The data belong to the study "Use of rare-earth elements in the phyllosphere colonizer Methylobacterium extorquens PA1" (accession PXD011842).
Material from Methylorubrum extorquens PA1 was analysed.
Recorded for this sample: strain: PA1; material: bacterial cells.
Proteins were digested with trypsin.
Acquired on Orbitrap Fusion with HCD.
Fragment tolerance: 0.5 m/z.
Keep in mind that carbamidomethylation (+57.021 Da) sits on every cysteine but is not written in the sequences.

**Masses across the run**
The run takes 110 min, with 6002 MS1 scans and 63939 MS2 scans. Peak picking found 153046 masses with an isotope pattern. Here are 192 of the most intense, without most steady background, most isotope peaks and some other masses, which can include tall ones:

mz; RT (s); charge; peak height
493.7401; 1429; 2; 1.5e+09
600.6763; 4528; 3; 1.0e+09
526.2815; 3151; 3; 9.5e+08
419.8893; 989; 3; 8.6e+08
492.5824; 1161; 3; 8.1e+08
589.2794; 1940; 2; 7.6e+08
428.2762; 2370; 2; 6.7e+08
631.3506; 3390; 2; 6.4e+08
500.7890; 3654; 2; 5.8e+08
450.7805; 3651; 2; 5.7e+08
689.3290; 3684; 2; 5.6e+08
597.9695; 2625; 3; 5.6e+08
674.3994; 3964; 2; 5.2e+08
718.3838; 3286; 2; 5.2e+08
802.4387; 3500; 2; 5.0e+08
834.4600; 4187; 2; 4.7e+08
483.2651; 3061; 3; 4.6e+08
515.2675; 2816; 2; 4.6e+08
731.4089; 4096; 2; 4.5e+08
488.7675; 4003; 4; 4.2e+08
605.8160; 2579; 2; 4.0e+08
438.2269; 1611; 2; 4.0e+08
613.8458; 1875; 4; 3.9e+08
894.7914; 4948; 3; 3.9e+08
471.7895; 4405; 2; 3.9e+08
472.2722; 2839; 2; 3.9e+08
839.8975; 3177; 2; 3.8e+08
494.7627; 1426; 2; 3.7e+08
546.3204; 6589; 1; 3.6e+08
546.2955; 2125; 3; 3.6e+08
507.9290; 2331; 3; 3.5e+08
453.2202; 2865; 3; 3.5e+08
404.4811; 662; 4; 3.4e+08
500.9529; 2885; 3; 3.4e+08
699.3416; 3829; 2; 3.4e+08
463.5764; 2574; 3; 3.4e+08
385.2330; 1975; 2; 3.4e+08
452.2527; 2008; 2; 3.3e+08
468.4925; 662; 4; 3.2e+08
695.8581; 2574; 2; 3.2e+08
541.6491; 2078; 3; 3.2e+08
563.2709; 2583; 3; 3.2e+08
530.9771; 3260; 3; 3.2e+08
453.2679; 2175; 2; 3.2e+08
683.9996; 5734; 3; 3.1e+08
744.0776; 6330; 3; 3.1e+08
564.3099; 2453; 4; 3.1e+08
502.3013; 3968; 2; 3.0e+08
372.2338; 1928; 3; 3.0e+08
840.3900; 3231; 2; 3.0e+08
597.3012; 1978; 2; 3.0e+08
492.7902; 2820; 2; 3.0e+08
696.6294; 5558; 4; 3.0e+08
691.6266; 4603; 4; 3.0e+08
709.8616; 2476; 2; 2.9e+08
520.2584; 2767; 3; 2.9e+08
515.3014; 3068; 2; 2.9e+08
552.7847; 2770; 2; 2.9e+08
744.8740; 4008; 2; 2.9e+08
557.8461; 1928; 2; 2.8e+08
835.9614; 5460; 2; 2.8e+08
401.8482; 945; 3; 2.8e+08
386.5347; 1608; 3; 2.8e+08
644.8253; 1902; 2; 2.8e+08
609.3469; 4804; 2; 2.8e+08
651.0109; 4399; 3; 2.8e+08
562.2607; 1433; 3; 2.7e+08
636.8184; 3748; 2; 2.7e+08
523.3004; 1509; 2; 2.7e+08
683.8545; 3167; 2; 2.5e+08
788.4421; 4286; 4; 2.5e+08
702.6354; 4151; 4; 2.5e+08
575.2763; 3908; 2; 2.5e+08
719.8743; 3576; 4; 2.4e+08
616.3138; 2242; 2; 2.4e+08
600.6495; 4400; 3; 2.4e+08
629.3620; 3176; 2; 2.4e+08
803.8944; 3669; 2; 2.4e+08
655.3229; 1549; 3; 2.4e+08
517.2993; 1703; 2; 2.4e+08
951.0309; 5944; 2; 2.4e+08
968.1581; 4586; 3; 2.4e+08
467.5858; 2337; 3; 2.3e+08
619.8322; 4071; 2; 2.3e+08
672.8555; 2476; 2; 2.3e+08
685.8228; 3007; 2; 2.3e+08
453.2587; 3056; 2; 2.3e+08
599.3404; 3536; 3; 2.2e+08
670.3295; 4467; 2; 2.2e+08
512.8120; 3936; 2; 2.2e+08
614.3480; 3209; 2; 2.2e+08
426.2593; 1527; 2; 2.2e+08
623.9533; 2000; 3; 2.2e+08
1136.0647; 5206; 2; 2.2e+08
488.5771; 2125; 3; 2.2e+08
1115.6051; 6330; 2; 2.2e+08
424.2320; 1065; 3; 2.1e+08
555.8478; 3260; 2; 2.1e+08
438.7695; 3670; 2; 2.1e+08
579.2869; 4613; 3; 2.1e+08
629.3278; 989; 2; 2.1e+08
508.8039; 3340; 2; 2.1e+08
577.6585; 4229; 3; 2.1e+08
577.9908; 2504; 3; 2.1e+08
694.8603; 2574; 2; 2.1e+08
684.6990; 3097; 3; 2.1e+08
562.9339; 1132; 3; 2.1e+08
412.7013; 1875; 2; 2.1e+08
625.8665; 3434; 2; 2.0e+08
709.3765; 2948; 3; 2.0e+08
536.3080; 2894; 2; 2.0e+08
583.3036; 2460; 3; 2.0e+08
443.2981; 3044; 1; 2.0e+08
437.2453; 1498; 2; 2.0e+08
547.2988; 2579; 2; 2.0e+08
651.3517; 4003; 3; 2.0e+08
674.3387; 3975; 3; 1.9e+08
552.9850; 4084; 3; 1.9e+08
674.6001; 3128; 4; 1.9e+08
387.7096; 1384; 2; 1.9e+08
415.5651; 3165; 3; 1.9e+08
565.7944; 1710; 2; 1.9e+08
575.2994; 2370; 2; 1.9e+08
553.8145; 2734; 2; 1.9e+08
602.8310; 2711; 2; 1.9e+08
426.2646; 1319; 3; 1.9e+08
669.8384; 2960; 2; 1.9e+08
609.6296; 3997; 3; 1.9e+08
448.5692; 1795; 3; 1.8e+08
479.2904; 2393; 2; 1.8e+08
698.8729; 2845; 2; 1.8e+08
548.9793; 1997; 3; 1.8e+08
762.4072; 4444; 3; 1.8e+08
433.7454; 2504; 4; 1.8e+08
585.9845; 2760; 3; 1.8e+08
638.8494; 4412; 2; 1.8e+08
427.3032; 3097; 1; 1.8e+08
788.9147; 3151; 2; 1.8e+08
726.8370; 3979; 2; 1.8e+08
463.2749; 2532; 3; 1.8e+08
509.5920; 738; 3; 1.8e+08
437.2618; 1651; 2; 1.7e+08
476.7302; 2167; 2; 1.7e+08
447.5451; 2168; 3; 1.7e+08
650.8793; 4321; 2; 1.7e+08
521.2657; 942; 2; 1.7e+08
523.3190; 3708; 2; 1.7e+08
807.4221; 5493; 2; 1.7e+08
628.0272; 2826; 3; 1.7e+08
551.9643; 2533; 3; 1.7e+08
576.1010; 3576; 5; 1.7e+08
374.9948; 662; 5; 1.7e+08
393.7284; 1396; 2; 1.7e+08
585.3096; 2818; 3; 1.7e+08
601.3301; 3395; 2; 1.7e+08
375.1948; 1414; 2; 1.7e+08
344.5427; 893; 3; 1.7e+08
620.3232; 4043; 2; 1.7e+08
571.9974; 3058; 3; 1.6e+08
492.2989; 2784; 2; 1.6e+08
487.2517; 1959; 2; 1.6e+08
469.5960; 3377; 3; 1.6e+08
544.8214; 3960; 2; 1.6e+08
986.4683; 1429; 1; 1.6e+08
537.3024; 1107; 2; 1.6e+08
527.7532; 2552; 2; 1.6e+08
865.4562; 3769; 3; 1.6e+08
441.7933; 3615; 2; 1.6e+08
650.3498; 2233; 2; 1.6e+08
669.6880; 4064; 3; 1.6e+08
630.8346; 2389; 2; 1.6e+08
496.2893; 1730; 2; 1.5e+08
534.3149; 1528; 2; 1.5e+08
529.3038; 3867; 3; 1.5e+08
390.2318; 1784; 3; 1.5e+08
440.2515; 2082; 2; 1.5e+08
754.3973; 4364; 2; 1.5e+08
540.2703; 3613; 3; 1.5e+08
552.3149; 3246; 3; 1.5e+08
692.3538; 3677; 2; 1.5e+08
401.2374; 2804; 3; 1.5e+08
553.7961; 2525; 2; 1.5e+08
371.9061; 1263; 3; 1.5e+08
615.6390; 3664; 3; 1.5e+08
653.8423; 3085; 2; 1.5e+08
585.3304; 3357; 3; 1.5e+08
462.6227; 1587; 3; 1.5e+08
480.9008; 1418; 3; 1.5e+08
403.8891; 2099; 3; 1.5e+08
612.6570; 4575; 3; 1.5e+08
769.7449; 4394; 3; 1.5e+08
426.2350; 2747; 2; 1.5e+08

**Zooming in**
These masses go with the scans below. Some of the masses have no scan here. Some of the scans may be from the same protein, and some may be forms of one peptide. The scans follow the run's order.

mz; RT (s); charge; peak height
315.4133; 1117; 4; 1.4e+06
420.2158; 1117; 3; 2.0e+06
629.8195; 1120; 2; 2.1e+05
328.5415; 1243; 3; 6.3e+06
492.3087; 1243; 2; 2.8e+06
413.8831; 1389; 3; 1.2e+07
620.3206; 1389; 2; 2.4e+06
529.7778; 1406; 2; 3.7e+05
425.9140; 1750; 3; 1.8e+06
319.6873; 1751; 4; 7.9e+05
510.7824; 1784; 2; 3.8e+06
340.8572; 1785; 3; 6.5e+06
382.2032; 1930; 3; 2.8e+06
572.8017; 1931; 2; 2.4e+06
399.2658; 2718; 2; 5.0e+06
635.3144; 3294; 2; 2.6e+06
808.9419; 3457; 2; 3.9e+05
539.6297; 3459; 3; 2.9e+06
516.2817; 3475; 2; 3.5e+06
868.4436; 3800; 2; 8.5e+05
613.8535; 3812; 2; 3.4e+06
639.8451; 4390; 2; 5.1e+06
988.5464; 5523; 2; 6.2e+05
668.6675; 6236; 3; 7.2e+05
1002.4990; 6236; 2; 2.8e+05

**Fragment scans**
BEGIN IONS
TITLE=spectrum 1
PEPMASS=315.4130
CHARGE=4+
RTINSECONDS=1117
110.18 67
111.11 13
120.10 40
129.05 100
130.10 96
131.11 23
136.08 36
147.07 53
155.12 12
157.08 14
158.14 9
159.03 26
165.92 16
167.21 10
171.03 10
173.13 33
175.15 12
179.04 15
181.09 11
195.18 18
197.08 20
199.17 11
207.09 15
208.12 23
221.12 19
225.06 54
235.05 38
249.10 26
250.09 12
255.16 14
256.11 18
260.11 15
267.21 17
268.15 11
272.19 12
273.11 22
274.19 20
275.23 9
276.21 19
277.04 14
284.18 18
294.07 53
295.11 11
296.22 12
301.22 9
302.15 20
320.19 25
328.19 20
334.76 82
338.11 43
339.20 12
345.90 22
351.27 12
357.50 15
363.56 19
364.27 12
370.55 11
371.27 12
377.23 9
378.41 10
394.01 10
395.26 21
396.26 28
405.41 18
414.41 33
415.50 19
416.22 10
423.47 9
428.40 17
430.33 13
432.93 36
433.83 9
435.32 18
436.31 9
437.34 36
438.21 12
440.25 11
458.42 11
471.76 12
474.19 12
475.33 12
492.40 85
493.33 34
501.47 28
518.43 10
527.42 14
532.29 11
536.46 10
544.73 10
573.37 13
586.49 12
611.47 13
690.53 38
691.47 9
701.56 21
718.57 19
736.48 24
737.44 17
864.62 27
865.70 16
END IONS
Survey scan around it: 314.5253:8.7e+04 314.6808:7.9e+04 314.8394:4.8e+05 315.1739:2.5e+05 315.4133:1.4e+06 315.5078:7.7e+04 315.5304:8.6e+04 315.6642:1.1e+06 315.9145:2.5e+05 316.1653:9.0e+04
Putative IDs:
* VASHYDRPWK, 0.99
Interpreted peaks: y1-H2O 129.05 | y7+++ 334.76 | Imm-H 110.18 | y1 147.07 | Imm-Y 136.08 | y6++ 432.93 | y7++ 501.47 | Imm-W 159.03 | b4 395.26 | y3 430.33 | y5++ 351.27 | y4 586.49 | b2 171.03 | y8++ 544.73 | b4-H2O 377.23

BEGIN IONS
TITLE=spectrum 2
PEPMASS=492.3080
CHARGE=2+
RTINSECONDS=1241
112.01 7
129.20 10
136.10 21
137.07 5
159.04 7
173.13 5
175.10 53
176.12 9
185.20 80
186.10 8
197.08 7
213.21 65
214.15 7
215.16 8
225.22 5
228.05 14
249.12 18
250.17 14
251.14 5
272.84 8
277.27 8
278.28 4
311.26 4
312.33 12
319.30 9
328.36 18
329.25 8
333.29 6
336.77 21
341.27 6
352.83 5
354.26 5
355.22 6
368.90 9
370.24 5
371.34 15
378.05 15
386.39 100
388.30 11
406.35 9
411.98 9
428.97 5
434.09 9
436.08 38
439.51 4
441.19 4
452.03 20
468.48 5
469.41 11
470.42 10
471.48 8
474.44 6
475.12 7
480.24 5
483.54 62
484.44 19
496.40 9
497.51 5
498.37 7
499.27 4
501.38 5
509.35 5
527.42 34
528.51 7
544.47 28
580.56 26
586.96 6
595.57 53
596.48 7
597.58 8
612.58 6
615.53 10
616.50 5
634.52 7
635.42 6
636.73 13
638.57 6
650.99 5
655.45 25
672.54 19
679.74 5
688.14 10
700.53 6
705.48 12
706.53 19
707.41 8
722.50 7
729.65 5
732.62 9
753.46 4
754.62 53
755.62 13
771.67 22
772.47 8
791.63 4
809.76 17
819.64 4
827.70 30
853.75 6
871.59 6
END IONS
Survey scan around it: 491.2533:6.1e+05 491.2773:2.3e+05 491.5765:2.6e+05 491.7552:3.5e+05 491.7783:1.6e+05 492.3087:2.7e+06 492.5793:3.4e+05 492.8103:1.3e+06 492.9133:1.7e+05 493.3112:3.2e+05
Putative IDs:
* LVVQGVGRR, 0.99
Interpreted peaks: y7++ 386.39 | a2 185.20 | b2 213.21 | parent-H2O++ 483.54 | y1 175.10 | y8++ 436.08 | y5 544.47 | y6-NH3 655.45 | y7 771.67 | y6 672.54 | b8 809.76 | y3-NH3 371.34 | b3 312.33 | y3 388.30 | y5++ 272.84 | b8-H2O 791.63

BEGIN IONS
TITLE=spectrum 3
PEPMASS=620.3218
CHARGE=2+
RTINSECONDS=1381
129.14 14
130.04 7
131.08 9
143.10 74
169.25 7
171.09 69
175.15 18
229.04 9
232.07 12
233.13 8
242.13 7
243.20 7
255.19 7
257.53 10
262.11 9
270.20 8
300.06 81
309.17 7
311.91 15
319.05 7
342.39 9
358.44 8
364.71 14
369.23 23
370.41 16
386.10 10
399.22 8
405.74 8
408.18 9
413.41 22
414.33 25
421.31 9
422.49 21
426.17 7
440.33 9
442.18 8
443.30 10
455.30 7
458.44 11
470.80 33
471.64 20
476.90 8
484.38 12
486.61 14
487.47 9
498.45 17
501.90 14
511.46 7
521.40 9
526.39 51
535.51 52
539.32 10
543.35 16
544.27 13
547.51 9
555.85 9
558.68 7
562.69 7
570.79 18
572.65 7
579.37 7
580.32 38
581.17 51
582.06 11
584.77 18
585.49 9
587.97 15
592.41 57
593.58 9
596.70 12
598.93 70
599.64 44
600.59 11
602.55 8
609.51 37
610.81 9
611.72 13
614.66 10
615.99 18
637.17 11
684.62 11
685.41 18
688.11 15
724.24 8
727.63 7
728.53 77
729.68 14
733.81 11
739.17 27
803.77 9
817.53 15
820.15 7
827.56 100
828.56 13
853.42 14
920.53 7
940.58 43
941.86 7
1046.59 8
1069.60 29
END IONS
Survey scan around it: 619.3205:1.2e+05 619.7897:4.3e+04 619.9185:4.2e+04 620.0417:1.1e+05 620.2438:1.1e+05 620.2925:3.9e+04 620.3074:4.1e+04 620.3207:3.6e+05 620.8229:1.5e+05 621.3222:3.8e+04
Putative IDs:
* AVEIVETEHGR, 0.99
Interpreted peaks: y7 827.56 | b3 or y5++ 300.06 | y6 728.53 | a2 143.10 | b2 171.09 | y9++ 535.51 | y5 599.64 | y8 940.58 | y8++ 470.80 | y9 1069.60 | y7++ 414.33 | y3 369.23 | b4 413.41 | y1 175.15 | y4 498.45 | y6 13C 729.68 | y6++ 364.71 | b8-H2O 853.42 | parent-H2O++ 611.72 | y7 13C 828.56 | y2 232.07 | y5 13C 600.59

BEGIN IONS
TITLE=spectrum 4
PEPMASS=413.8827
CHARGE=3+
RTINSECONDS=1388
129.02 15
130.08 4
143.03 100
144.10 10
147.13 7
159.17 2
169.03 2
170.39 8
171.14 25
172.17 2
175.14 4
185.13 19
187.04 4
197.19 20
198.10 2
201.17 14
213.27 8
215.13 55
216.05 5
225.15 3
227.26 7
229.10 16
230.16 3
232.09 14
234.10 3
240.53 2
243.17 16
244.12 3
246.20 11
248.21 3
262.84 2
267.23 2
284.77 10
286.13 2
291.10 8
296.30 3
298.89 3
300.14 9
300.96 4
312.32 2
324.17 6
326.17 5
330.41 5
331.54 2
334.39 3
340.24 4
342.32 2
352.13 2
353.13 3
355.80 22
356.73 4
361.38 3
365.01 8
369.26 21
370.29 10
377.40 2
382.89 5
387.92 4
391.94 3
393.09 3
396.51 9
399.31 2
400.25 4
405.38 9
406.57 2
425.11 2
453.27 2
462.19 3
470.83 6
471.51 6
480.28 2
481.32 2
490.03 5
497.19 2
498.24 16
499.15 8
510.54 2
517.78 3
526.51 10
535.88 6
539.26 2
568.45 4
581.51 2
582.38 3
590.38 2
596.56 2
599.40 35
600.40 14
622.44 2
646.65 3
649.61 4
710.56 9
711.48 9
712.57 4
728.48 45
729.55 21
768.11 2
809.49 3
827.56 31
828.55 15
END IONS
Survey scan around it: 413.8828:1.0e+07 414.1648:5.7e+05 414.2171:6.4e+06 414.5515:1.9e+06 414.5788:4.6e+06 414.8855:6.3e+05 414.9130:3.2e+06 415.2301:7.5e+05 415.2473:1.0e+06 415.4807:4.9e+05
The same neutral mass as scan 3, at another charge and at about the same time. Shared peaks include scan 3's b2, y1, y2, y3, y4, y5, y6 and y7.
Putative IDs:
* AVEIVETEHGR, 0.99
Interpreted peaks: a2 143.03 | y2-NH3 215.13 | y6 728.48 | y5 599.40 | y7 827.56 | b2 171.14 | y6-H2O++ 355.80 | y6 13C 729.55 | y3 369.26 | y3++ 185.13 | y4 498.24 | y7 13C 828.55 | y5 13C 600.40 | y2 232.09 | y9-H2O++ 526.51 | b3 or y5++ 300.14 | y7-H2O++ 405.38 | y1 175.14

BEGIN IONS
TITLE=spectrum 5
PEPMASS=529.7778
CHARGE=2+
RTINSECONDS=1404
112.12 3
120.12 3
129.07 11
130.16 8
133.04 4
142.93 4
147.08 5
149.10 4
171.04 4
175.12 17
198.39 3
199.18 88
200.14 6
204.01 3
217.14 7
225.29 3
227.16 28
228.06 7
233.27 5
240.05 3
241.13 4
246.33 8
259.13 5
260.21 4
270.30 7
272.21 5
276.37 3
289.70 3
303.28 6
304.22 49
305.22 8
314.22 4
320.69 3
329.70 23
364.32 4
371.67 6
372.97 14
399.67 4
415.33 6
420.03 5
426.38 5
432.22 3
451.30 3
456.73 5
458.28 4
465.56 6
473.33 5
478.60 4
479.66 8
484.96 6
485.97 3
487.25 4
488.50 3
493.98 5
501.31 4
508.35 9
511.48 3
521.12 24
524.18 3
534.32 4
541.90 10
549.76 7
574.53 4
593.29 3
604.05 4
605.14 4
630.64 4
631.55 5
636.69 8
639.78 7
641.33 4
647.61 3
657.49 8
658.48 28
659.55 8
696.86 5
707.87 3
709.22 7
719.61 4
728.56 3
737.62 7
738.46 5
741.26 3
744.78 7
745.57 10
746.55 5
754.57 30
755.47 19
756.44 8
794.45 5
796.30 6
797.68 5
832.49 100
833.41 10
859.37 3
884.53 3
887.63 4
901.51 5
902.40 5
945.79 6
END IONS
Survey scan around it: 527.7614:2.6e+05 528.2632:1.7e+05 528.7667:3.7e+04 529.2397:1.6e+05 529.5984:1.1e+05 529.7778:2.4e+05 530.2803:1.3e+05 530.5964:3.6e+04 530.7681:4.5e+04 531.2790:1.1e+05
Putative IDs:
* LISSPEEQR, 0.99
Interpreted peaks: y7 832.49 | a2 199.18 | b2 227.16 | y5 658.48 | parent-H2O++ 521.12 | y5++ 329.70 | y1 175.12 | y6 745.57 | y7 13C 833.41 | y5 13C 659.55 | y2 303.28 | y6 13C 746.55 | b3 314.22 | b8 884.53 | y3 432.22

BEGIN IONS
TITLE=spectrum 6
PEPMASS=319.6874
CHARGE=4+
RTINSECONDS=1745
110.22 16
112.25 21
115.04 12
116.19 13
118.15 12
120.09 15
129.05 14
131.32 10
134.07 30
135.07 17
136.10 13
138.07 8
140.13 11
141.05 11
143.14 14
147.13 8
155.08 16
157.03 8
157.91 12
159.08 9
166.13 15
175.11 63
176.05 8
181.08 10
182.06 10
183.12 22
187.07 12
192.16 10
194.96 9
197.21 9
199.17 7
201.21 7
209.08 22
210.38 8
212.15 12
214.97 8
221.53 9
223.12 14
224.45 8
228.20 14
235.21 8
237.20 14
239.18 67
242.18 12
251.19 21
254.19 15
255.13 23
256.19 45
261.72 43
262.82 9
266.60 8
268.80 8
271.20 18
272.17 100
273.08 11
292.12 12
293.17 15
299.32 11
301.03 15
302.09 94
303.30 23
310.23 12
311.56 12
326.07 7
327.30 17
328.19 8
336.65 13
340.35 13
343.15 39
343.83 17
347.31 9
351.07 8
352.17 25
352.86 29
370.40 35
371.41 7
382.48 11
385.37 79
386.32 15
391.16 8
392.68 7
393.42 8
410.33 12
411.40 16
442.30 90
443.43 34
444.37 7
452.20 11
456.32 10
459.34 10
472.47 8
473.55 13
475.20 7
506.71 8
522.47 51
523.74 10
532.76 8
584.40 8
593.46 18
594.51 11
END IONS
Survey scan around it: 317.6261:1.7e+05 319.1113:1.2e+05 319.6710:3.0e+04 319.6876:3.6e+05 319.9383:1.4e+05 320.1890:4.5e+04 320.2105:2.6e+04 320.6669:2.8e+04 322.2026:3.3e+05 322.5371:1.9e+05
Putative IDs:
* VRADIQAHLPR, 0.99
Interpreted peaks: y2 272.17 | b4 442.30 | y3 385.37 | y1 175.11 | y4 522.47 | b2 256.19 | y4++ 261.72 | b4 13C 443.43 | y5 593.46 | b3 327.30 | Imm-H 110.22 | y3 13C 386.32 | a3 299.32

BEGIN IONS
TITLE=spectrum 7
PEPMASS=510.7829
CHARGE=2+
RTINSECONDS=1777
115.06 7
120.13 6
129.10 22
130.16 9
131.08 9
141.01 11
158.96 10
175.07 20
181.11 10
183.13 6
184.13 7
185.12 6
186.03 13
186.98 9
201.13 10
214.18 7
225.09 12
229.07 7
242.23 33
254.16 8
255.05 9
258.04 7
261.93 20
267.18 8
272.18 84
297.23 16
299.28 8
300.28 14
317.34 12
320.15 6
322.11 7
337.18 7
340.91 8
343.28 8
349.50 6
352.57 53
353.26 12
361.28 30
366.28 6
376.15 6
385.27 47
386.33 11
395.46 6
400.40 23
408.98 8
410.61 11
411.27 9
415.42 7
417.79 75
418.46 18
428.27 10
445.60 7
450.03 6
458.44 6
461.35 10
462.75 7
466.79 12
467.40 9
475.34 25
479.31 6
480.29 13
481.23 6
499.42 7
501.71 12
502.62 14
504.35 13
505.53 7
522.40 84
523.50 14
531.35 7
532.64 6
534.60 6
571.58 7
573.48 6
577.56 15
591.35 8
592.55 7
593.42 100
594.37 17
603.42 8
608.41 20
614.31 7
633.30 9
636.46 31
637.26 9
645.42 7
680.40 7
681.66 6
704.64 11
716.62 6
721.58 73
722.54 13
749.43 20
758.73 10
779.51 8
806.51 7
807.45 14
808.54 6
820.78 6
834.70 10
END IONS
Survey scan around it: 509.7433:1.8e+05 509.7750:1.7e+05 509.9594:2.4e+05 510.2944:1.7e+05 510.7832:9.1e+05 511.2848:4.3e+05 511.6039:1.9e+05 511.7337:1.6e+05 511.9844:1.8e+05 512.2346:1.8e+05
Against scan 6, the neutral mass is about 255.17 Da lighter. Shared peaks include scan 6's y1, y3, y4, y4++ and y5.
Putative IDs:
* ADIQAHLPR, 0.99
Interpreted peaks: y5 593.42 | y4 522.40 | y2 or a3 272.18 | y7++ 417.79 | y6 721.58 | y3 385.27 | b6 636.46 | y6++ 361.28 | y8++ 475.34 | y1 175.07 | y4++ 261.93 | b7 749.43 | y5 13C 594.37 | y5++ 297.23 | b3 300.28 | y4 13C 523.50 | y6 13C 722.54 | parent-H2O++ 501.71 | y3 13C 386.33 | b4 428.27 | y7 834.70 | b4-NH3 411.27 | b6 13C 637.26 | b5 499.42

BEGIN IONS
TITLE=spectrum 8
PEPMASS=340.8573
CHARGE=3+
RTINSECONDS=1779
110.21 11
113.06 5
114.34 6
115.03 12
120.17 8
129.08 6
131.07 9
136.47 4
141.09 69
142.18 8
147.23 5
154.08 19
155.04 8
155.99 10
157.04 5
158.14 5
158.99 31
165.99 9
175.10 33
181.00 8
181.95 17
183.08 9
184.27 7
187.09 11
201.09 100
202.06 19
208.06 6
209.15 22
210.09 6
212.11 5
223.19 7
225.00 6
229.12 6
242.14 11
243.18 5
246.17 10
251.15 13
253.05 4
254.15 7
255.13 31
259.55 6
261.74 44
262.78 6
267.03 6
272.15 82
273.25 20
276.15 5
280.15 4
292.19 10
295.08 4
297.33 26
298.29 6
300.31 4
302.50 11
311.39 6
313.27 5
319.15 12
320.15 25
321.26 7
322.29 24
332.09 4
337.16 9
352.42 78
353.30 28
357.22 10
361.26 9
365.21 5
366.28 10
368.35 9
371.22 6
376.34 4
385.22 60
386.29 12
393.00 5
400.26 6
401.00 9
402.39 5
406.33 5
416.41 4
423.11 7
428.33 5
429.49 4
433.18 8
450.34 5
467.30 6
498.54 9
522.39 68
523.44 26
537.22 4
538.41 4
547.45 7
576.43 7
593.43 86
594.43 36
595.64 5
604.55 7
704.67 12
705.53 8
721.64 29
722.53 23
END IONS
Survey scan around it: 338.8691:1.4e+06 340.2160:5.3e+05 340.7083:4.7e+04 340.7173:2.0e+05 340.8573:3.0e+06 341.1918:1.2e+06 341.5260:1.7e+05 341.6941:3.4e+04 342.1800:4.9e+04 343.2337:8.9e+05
Same neutral mass as scan 7, at another charge and at about the same time. The peaks in common include that scan's b4, y1, y3, y4, y4++, y5, y5++ and y6++.
Putative IDs:
* ADIQAHLPR, 0.99
Interpreted peaks: y5 593.43 | y2 272.15 | y4 522.39 | y3 385.22 | y4++ 261.74 | y5 13C 594.43 | y1 175.10 | a2 158.99 | y5++ 297.33 | y4 13C 523.44 | y3 13C 386.29 | b2 187.09 | Imm-H 110.21 | y6++ 361.26 | b4 428.33 | b3 300.31

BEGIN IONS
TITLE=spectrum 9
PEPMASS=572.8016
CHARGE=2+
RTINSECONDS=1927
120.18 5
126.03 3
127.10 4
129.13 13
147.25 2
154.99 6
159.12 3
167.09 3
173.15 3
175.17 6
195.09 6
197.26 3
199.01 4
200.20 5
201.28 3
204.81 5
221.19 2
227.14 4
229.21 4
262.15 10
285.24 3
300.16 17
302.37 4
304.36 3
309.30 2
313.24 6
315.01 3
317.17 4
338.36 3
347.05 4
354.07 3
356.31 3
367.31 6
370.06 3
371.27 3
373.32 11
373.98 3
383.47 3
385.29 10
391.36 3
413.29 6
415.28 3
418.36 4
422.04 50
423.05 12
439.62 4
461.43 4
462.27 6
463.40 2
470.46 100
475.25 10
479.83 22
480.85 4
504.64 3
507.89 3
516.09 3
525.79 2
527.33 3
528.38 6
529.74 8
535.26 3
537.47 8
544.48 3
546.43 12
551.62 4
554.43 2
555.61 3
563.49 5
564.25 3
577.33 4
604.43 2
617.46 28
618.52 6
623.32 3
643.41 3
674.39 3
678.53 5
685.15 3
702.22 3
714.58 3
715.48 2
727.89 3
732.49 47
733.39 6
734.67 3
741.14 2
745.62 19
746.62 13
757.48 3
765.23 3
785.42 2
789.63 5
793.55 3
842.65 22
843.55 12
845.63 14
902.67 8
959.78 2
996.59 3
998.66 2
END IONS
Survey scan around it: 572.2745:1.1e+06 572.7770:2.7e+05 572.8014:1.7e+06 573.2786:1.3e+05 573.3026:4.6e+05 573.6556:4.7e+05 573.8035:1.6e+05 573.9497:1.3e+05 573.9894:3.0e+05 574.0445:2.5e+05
Putative IDs:
* ADLLDAAGRDK, 0.99
Interpreted peaks: y7 732.49 | y6 617.46 | y9++ 479.83 | b3 300.16 | y8 845.63 | y1-H2O 129.13 | y5 546.43 | y2 262.15 | a4 385.29 | y4 475.25 | b4 413.29 | y6 13C 618.52 | y7 13C 733.39 | y3 418.36 | a2 159.12 | b10 998.66 | y1 147.25

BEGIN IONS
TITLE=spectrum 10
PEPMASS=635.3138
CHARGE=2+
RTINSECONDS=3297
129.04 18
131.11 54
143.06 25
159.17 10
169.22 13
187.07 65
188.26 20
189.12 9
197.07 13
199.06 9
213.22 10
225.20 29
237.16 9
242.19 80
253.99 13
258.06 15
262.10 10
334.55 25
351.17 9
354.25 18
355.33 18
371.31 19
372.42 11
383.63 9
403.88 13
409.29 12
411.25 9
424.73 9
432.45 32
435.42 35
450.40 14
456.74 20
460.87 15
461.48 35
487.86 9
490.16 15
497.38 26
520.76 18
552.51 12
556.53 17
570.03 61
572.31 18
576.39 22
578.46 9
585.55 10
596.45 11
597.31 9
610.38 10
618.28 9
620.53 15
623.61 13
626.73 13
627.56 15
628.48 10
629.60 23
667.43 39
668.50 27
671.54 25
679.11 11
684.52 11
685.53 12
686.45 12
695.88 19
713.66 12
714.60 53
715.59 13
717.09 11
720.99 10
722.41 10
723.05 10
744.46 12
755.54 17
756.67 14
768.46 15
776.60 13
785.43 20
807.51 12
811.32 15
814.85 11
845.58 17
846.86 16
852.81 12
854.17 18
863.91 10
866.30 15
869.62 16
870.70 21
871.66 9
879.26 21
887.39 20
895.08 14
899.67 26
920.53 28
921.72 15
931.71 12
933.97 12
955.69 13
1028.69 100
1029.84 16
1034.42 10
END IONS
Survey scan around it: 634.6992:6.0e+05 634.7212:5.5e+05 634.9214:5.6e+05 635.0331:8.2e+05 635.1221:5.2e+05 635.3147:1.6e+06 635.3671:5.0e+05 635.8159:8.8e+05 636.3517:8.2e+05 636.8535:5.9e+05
Putative IDs:
* LQENASAFFSR, 0.99
Interpreted peaks: y9 1028.69 | b2 242.19 | y6 714.60 | y8 899.67 | y7 785.43 | b3 371.31 | y4 or b5 556.53 | y9 13C 1029.84 | y5 627.56 | y6 13C 715.59 | parent-H2O++ 626.73 | y3 409.29

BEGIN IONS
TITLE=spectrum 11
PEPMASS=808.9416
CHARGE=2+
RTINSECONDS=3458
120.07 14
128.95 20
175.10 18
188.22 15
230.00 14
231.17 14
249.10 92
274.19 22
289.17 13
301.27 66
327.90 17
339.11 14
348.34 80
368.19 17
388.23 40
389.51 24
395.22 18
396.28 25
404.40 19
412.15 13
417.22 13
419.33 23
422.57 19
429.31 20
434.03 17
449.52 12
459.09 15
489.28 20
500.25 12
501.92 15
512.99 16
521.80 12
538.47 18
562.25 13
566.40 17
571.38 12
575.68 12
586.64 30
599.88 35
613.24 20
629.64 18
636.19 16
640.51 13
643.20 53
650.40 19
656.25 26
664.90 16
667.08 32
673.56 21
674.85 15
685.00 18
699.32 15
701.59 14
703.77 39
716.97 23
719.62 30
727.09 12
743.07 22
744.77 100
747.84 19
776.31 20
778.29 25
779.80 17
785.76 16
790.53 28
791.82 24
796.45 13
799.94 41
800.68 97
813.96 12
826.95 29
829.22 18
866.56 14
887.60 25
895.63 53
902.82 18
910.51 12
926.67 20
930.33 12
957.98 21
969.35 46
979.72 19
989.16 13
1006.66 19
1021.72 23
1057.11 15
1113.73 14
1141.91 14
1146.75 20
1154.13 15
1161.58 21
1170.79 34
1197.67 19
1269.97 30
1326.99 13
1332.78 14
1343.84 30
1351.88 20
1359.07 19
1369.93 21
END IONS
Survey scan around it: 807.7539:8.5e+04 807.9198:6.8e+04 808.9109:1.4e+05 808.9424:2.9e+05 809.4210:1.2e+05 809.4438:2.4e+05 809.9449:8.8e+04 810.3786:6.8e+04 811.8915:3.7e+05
Putative IDs:
* EYRGTLAGLPGVEVR, 0.85
* something unlisted, 0.15
Interpreted peaks: y14++ 744.77 | parent-H2O++ 799.94 | b13 1343.84 | y2 274.19 | b4-NH3 489.28 | b12-NH3 1197.67 | y1 175.10 | y9++ or b3 449.52

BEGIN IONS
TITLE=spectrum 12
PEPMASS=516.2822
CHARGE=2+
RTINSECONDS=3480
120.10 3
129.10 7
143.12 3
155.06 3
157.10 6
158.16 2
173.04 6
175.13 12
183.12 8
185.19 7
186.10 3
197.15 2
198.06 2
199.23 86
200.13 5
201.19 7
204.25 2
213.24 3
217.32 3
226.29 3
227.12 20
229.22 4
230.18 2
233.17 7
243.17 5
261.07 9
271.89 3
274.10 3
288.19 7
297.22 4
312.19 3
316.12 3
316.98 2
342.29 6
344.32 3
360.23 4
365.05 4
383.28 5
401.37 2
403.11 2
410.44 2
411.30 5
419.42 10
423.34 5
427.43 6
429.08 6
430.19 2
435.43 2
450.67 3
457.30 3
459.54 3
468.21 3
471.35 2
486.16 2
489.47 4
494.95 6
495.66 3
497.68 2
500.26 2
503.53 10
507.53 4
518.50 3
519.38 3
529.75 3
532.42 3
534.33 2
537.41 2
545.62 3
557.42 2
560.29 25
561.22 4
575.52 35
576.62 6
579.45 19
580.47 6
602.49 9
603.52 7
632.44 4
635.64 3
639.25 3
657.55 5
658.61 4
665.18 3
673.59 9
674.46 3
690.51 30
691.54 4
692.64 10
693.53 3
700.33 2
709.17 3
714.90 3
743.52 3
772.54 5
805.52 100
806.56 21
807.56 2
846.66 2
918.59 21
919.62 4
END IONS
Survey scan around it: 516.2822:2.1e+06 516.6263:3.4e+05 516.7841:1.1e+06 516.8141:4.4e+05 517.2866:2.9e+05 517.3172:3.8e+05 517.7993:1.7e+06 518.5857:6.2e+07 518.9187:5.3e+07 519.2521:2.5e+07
Putative IDs:
* ILDDGVMLR, 0.99
Interpreted peaks: y7 805.52 | a2 199.23 | y5 575.52 | y6 690.51 | y8 918.59 | y7 13C 806.56 | b2 227.12 | y1 175.13 | y3 419.42 | y6-NH3 673.59 | y5 13C 576.62 | b3 342.29 | y8 13C 919.62 | y6 13C 691.54 | b4 457.30 | y4 518.50 | y6-NH3 13C 674.46

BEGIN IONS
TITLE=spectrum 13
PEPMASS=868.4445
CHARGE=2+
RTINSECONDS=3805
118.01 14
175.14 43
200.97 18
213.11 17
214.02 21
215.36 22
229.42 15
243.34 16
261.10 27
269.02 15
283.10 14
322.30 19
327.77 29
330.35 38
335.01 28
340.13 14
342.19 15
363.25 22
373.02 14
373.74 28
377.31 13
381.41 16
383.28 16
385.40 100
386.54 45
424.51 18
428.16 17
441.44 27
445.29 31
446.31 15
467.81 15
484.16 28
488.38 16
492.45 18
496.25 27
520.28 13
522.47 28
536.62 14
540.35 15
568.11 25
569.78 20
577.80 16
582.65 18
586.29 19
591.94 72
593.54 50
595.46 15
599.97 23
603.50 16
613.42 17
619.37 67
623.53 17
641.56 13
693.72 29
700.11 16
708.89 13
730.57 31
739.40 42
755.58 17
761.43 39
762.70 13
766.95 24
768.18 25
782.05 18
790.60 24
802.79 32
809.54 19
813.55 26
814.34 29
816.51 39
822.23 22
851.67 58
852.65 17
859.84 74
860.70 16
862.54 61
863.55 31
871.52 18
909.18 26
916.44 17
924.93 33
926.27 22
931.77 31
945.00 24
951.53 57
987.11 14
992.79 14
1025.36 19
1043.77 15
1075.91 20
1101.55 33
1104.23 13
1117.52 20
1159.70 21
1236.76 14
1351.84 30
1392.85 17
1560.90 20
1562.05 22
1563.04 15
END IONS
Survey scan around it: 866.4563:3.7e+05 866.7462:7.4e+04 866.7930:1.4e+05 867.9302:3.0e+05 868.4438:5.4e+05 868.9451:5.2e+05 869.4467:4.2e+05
Putative IDs:
* RIDYAFAAENPLAER, 0.70
* something unlisted, 0.30
Interpreted peaks: b3 385.40 | parent-H2O++ 859.84 | b5 619.37 | y1 175.14 | y12 1351.84 | y14++ 790.60 | y10 1117.52 | y4 488.38 | a4 520.28

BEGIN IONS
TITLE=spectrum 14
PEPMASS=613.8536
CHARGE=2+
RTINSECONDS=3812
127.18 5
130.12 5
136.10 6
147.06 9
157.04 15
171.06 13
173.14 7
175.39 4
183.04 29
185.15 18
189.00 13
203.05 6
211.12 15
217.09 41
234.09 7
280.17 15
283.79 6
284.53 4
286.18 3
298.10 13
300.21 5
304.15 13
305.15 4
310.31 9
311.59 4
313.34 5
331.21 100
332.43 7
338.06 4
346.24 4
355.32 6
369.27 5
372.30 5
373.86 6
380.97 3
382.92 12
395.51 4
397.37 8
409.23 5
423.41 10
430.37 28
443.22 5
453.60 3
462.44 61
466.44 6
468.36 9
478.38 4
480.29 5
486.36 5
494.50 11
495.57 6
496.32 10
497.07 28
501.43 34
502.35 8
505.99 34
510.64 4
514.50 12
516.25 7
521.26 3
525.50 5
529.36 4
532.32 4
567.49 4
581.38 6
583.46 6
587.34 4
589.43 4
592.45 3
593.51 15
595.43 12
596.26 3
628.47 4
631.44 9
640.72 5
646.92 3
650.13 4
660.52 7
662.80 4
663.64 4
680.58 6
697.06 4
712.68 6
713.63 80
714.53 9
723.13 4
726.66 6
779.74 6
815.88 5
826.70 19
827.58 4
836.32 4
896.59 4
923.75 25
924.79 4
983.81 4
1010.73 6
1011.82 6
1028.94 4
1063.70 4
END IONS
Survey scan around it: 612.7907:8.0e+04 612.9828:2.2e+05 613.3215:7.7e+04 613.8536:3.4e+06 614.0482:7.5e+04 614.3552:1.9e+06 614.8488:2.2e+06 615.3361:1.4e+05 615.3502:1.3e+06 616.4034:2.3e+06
Putative IDs:
* TDSPLVLAVPSK, 0.99
Interpreted peaks: y3 331.21 | y7 713.63 | y9++ 462.44 | b2 217.09 | y10++ 505.99 | y5 501.43 | y4 430.37 | y10-H2O++ 497.07 | y9 923.75 | y8 826.70 | b3 304.15 | b6-H2O 595.43 | b5 514.50 | b5-H2O 496.32 | y1 147.06 | y7 13C 714.53 | y5 13C 502.35 | y10 1010.73 | b7 726.66 | y3-H2O 313.34 | a5 486.36 | y9 13C 924.79 | y8 13C 827.58 | b9 896.59 | b3-H2O 286.18 | b6-H2O 13C 596.26

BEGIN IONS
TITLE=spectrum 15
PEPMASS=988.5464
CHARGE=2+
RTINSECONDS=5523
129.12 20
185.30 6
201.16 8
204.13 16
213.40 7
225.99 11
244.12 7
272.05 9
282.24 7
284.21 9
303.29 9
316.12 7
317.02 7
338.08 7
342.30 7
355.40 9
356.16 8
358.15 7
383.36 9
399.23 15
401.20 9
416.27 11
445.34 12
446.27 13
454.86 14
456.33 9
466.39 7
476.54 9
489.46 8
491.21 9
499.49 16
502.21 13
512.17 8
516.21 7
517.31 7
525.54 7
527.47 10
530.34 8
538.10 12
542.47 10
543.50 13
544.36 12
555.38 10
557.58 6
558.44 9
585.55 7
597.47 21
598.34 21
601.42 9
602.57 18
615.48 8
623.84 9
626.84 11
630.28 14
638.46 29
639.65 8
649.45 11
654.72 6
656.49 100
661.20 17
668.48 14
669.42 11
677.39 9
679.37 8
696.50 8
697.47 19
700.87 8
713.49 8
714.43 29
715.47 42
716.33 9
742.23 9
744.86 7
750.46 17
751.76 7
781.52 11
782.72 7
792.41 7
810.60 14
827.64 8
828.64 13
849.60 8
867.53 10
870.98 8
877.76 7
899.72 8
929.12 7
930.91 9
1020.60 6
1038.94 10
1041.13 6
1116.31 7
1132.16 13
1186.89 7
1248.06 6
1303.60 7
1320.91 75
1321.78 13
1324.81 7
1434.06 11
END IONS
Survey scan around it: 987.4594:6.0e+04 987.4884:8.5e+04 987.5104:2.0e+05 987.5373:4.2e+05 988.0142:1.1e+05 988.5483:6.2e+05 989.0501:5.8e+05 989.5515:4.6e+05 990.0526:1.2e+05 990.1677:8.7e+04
Putative IDs:
* SLVDKIPCTIVTGFLGAGK, 0.99
Interpreted peaks: b6 656.49 | y13 1320.91 | b6-H2O 638.46 | y1-H2O 129.12 | y8 750.46 | y13++ 661.20 | y2 204.13 | y13 13C 1321.78 | b5 543.50 | y5 445.34 | y7 649.45 | y14 1434.06 | y15++ 781.52 | y9 849.60 | b6-H2O 13C 639.65 | b2 201.16 | b5-H2O 525.54 | b3-H2O 282.24 | y13-NH3 1303.60

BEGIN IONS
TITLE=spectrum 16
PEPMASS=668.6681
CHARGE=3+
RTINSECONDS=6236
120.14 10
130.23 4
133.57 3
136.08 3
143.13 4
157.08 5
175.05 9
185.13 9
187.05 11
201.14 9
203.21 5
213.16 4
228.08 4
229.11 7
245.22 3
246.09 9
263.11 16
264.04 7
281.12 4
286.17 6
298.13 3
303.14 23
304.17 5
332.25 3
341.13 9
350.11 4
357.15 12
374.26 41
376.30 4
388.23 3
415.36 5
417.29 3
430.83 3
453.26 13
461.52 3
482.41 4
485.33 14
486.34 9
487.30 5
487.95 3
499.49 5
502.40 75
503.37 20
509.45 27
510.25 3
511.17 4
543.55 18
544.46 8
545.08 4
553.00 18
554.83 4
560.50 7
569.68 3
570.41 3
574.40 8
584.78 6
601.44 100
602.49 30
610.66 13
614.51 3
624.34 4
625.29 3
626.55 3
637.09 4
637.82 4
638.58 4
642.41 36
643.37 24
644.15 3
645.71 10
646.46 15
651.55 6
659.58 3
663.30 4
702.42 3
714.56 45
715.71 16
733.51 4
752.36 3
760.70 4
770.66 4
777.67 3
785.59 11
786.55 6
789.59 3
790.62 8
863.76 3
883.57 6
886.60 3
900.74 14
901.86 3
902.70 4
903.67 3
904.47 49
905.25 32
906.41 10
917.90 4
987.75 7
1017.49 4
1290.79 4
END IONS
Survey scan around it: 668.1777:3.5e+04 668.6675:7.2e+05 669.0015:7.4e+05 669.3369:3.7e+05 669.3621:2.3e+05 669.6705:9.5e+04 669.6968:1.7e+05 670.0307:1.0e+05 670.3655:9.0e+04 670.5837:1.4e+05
Putative IDs:
* CPVDAVFDLSDALVQAGAR, 0.99
Interpreted peaks: y6 601.44 | y5 502.40 | b8 904.47 | y7 714.56 | y4 374.26 | b6 642.41 | y6 13C 602.49 | b9++ 509.45 | y3 303.14 | y5 13C 503.37 | b10++ 553.00 | y7 13C 715.71 | y5-NH3 or y10-H2O++ 485.33 | b11++ 610.66 | y8 785.59 | b12++ 645.71 | Imm-F 120.14 | y10 987.75 | y9-NH3 883.57 | y8 13C 786.55 | b6-H2O 624.34 | b9 1017.49 | b12 1290.79 | b13++ 702.42 | b7 789.59

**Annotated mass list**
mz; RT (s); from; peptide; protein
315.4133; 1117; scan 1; VASHYDRPWK; cobW
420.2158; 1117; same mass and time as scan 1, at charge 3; VASHYDRPWK; cobW
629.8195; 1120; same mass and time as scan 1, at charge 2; VASHYDRPWK; cobW
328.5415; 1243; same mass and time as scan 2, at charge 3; LVVQGVGRR; cobW
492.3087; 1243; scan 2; LVVQGVGRR; cobW
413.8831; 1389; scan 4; AVEIVETEHGR; cobW
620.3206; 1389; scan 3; AVEIVETEHGR; cobW
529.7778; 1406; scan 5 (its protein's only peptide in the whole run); LISSPEEQR; MCP four helix bundle domain-containing protein (A0AAX3WNM8) (rests on one peptide)
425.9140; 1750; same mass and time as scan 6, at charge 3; VRADIQAHLPR; cobW
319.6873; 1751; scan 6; VRADIQAHLPR; cobW
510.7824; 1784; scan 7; ADIQAHLPR; cobW
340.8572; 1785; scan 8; ADIQAHLPR; cobW
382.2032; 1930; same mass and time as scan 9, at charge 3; ADLLDAAGRDK; cobW
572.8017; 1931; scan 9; ADLLDAAGRDK; cobW
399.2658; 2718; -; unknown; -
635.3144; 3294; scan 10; LQENASAFFSR; hisG
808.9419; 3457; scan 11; EYRGTLAGLPGVEVR; hisG
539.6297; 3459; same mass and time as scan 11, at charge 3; EYRGTLAGLPGVEVR; hisG
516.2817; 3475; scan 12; ILDDGVMLR; hisG
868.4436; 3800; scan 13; RIDYAFAAENPLAER (uncertain); hisG, if the peptide is right
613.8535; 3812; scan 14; TDSPLVLAVPSK; hisG
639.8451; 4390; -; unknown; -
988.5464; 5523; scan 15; SLVDKIPCTIVTGFLGAGK; cobW
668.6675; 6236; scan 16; CPVDAVFDLSDALVQAGAR; hisG
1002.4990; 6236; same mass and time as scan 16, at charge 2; CPVDAVFDLSDALVQAGAR; hisG

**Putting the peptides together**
- Scans 1, 2, 3, 4, 6, 7, 8, 9 and 15: 7 peptides of Cobalamin biosynthesis protein CobW (cobW, A0A2N9AV09, Methylorubrum extorquens). These scans cover residues 2-20, 186-218 and 298-316 of its 344 residues.
- Scans 10, 11, 12, 14 and 16: 5 peptides of ATP phosphoribosyltransferase (hisG, A0A1P8QWN9, Methylorubrum extorquens). These scans cover residues 2-13, 16-26, 39-53, 195-203 and 282-300 of its 325 residues. Scan 13 may belong here too.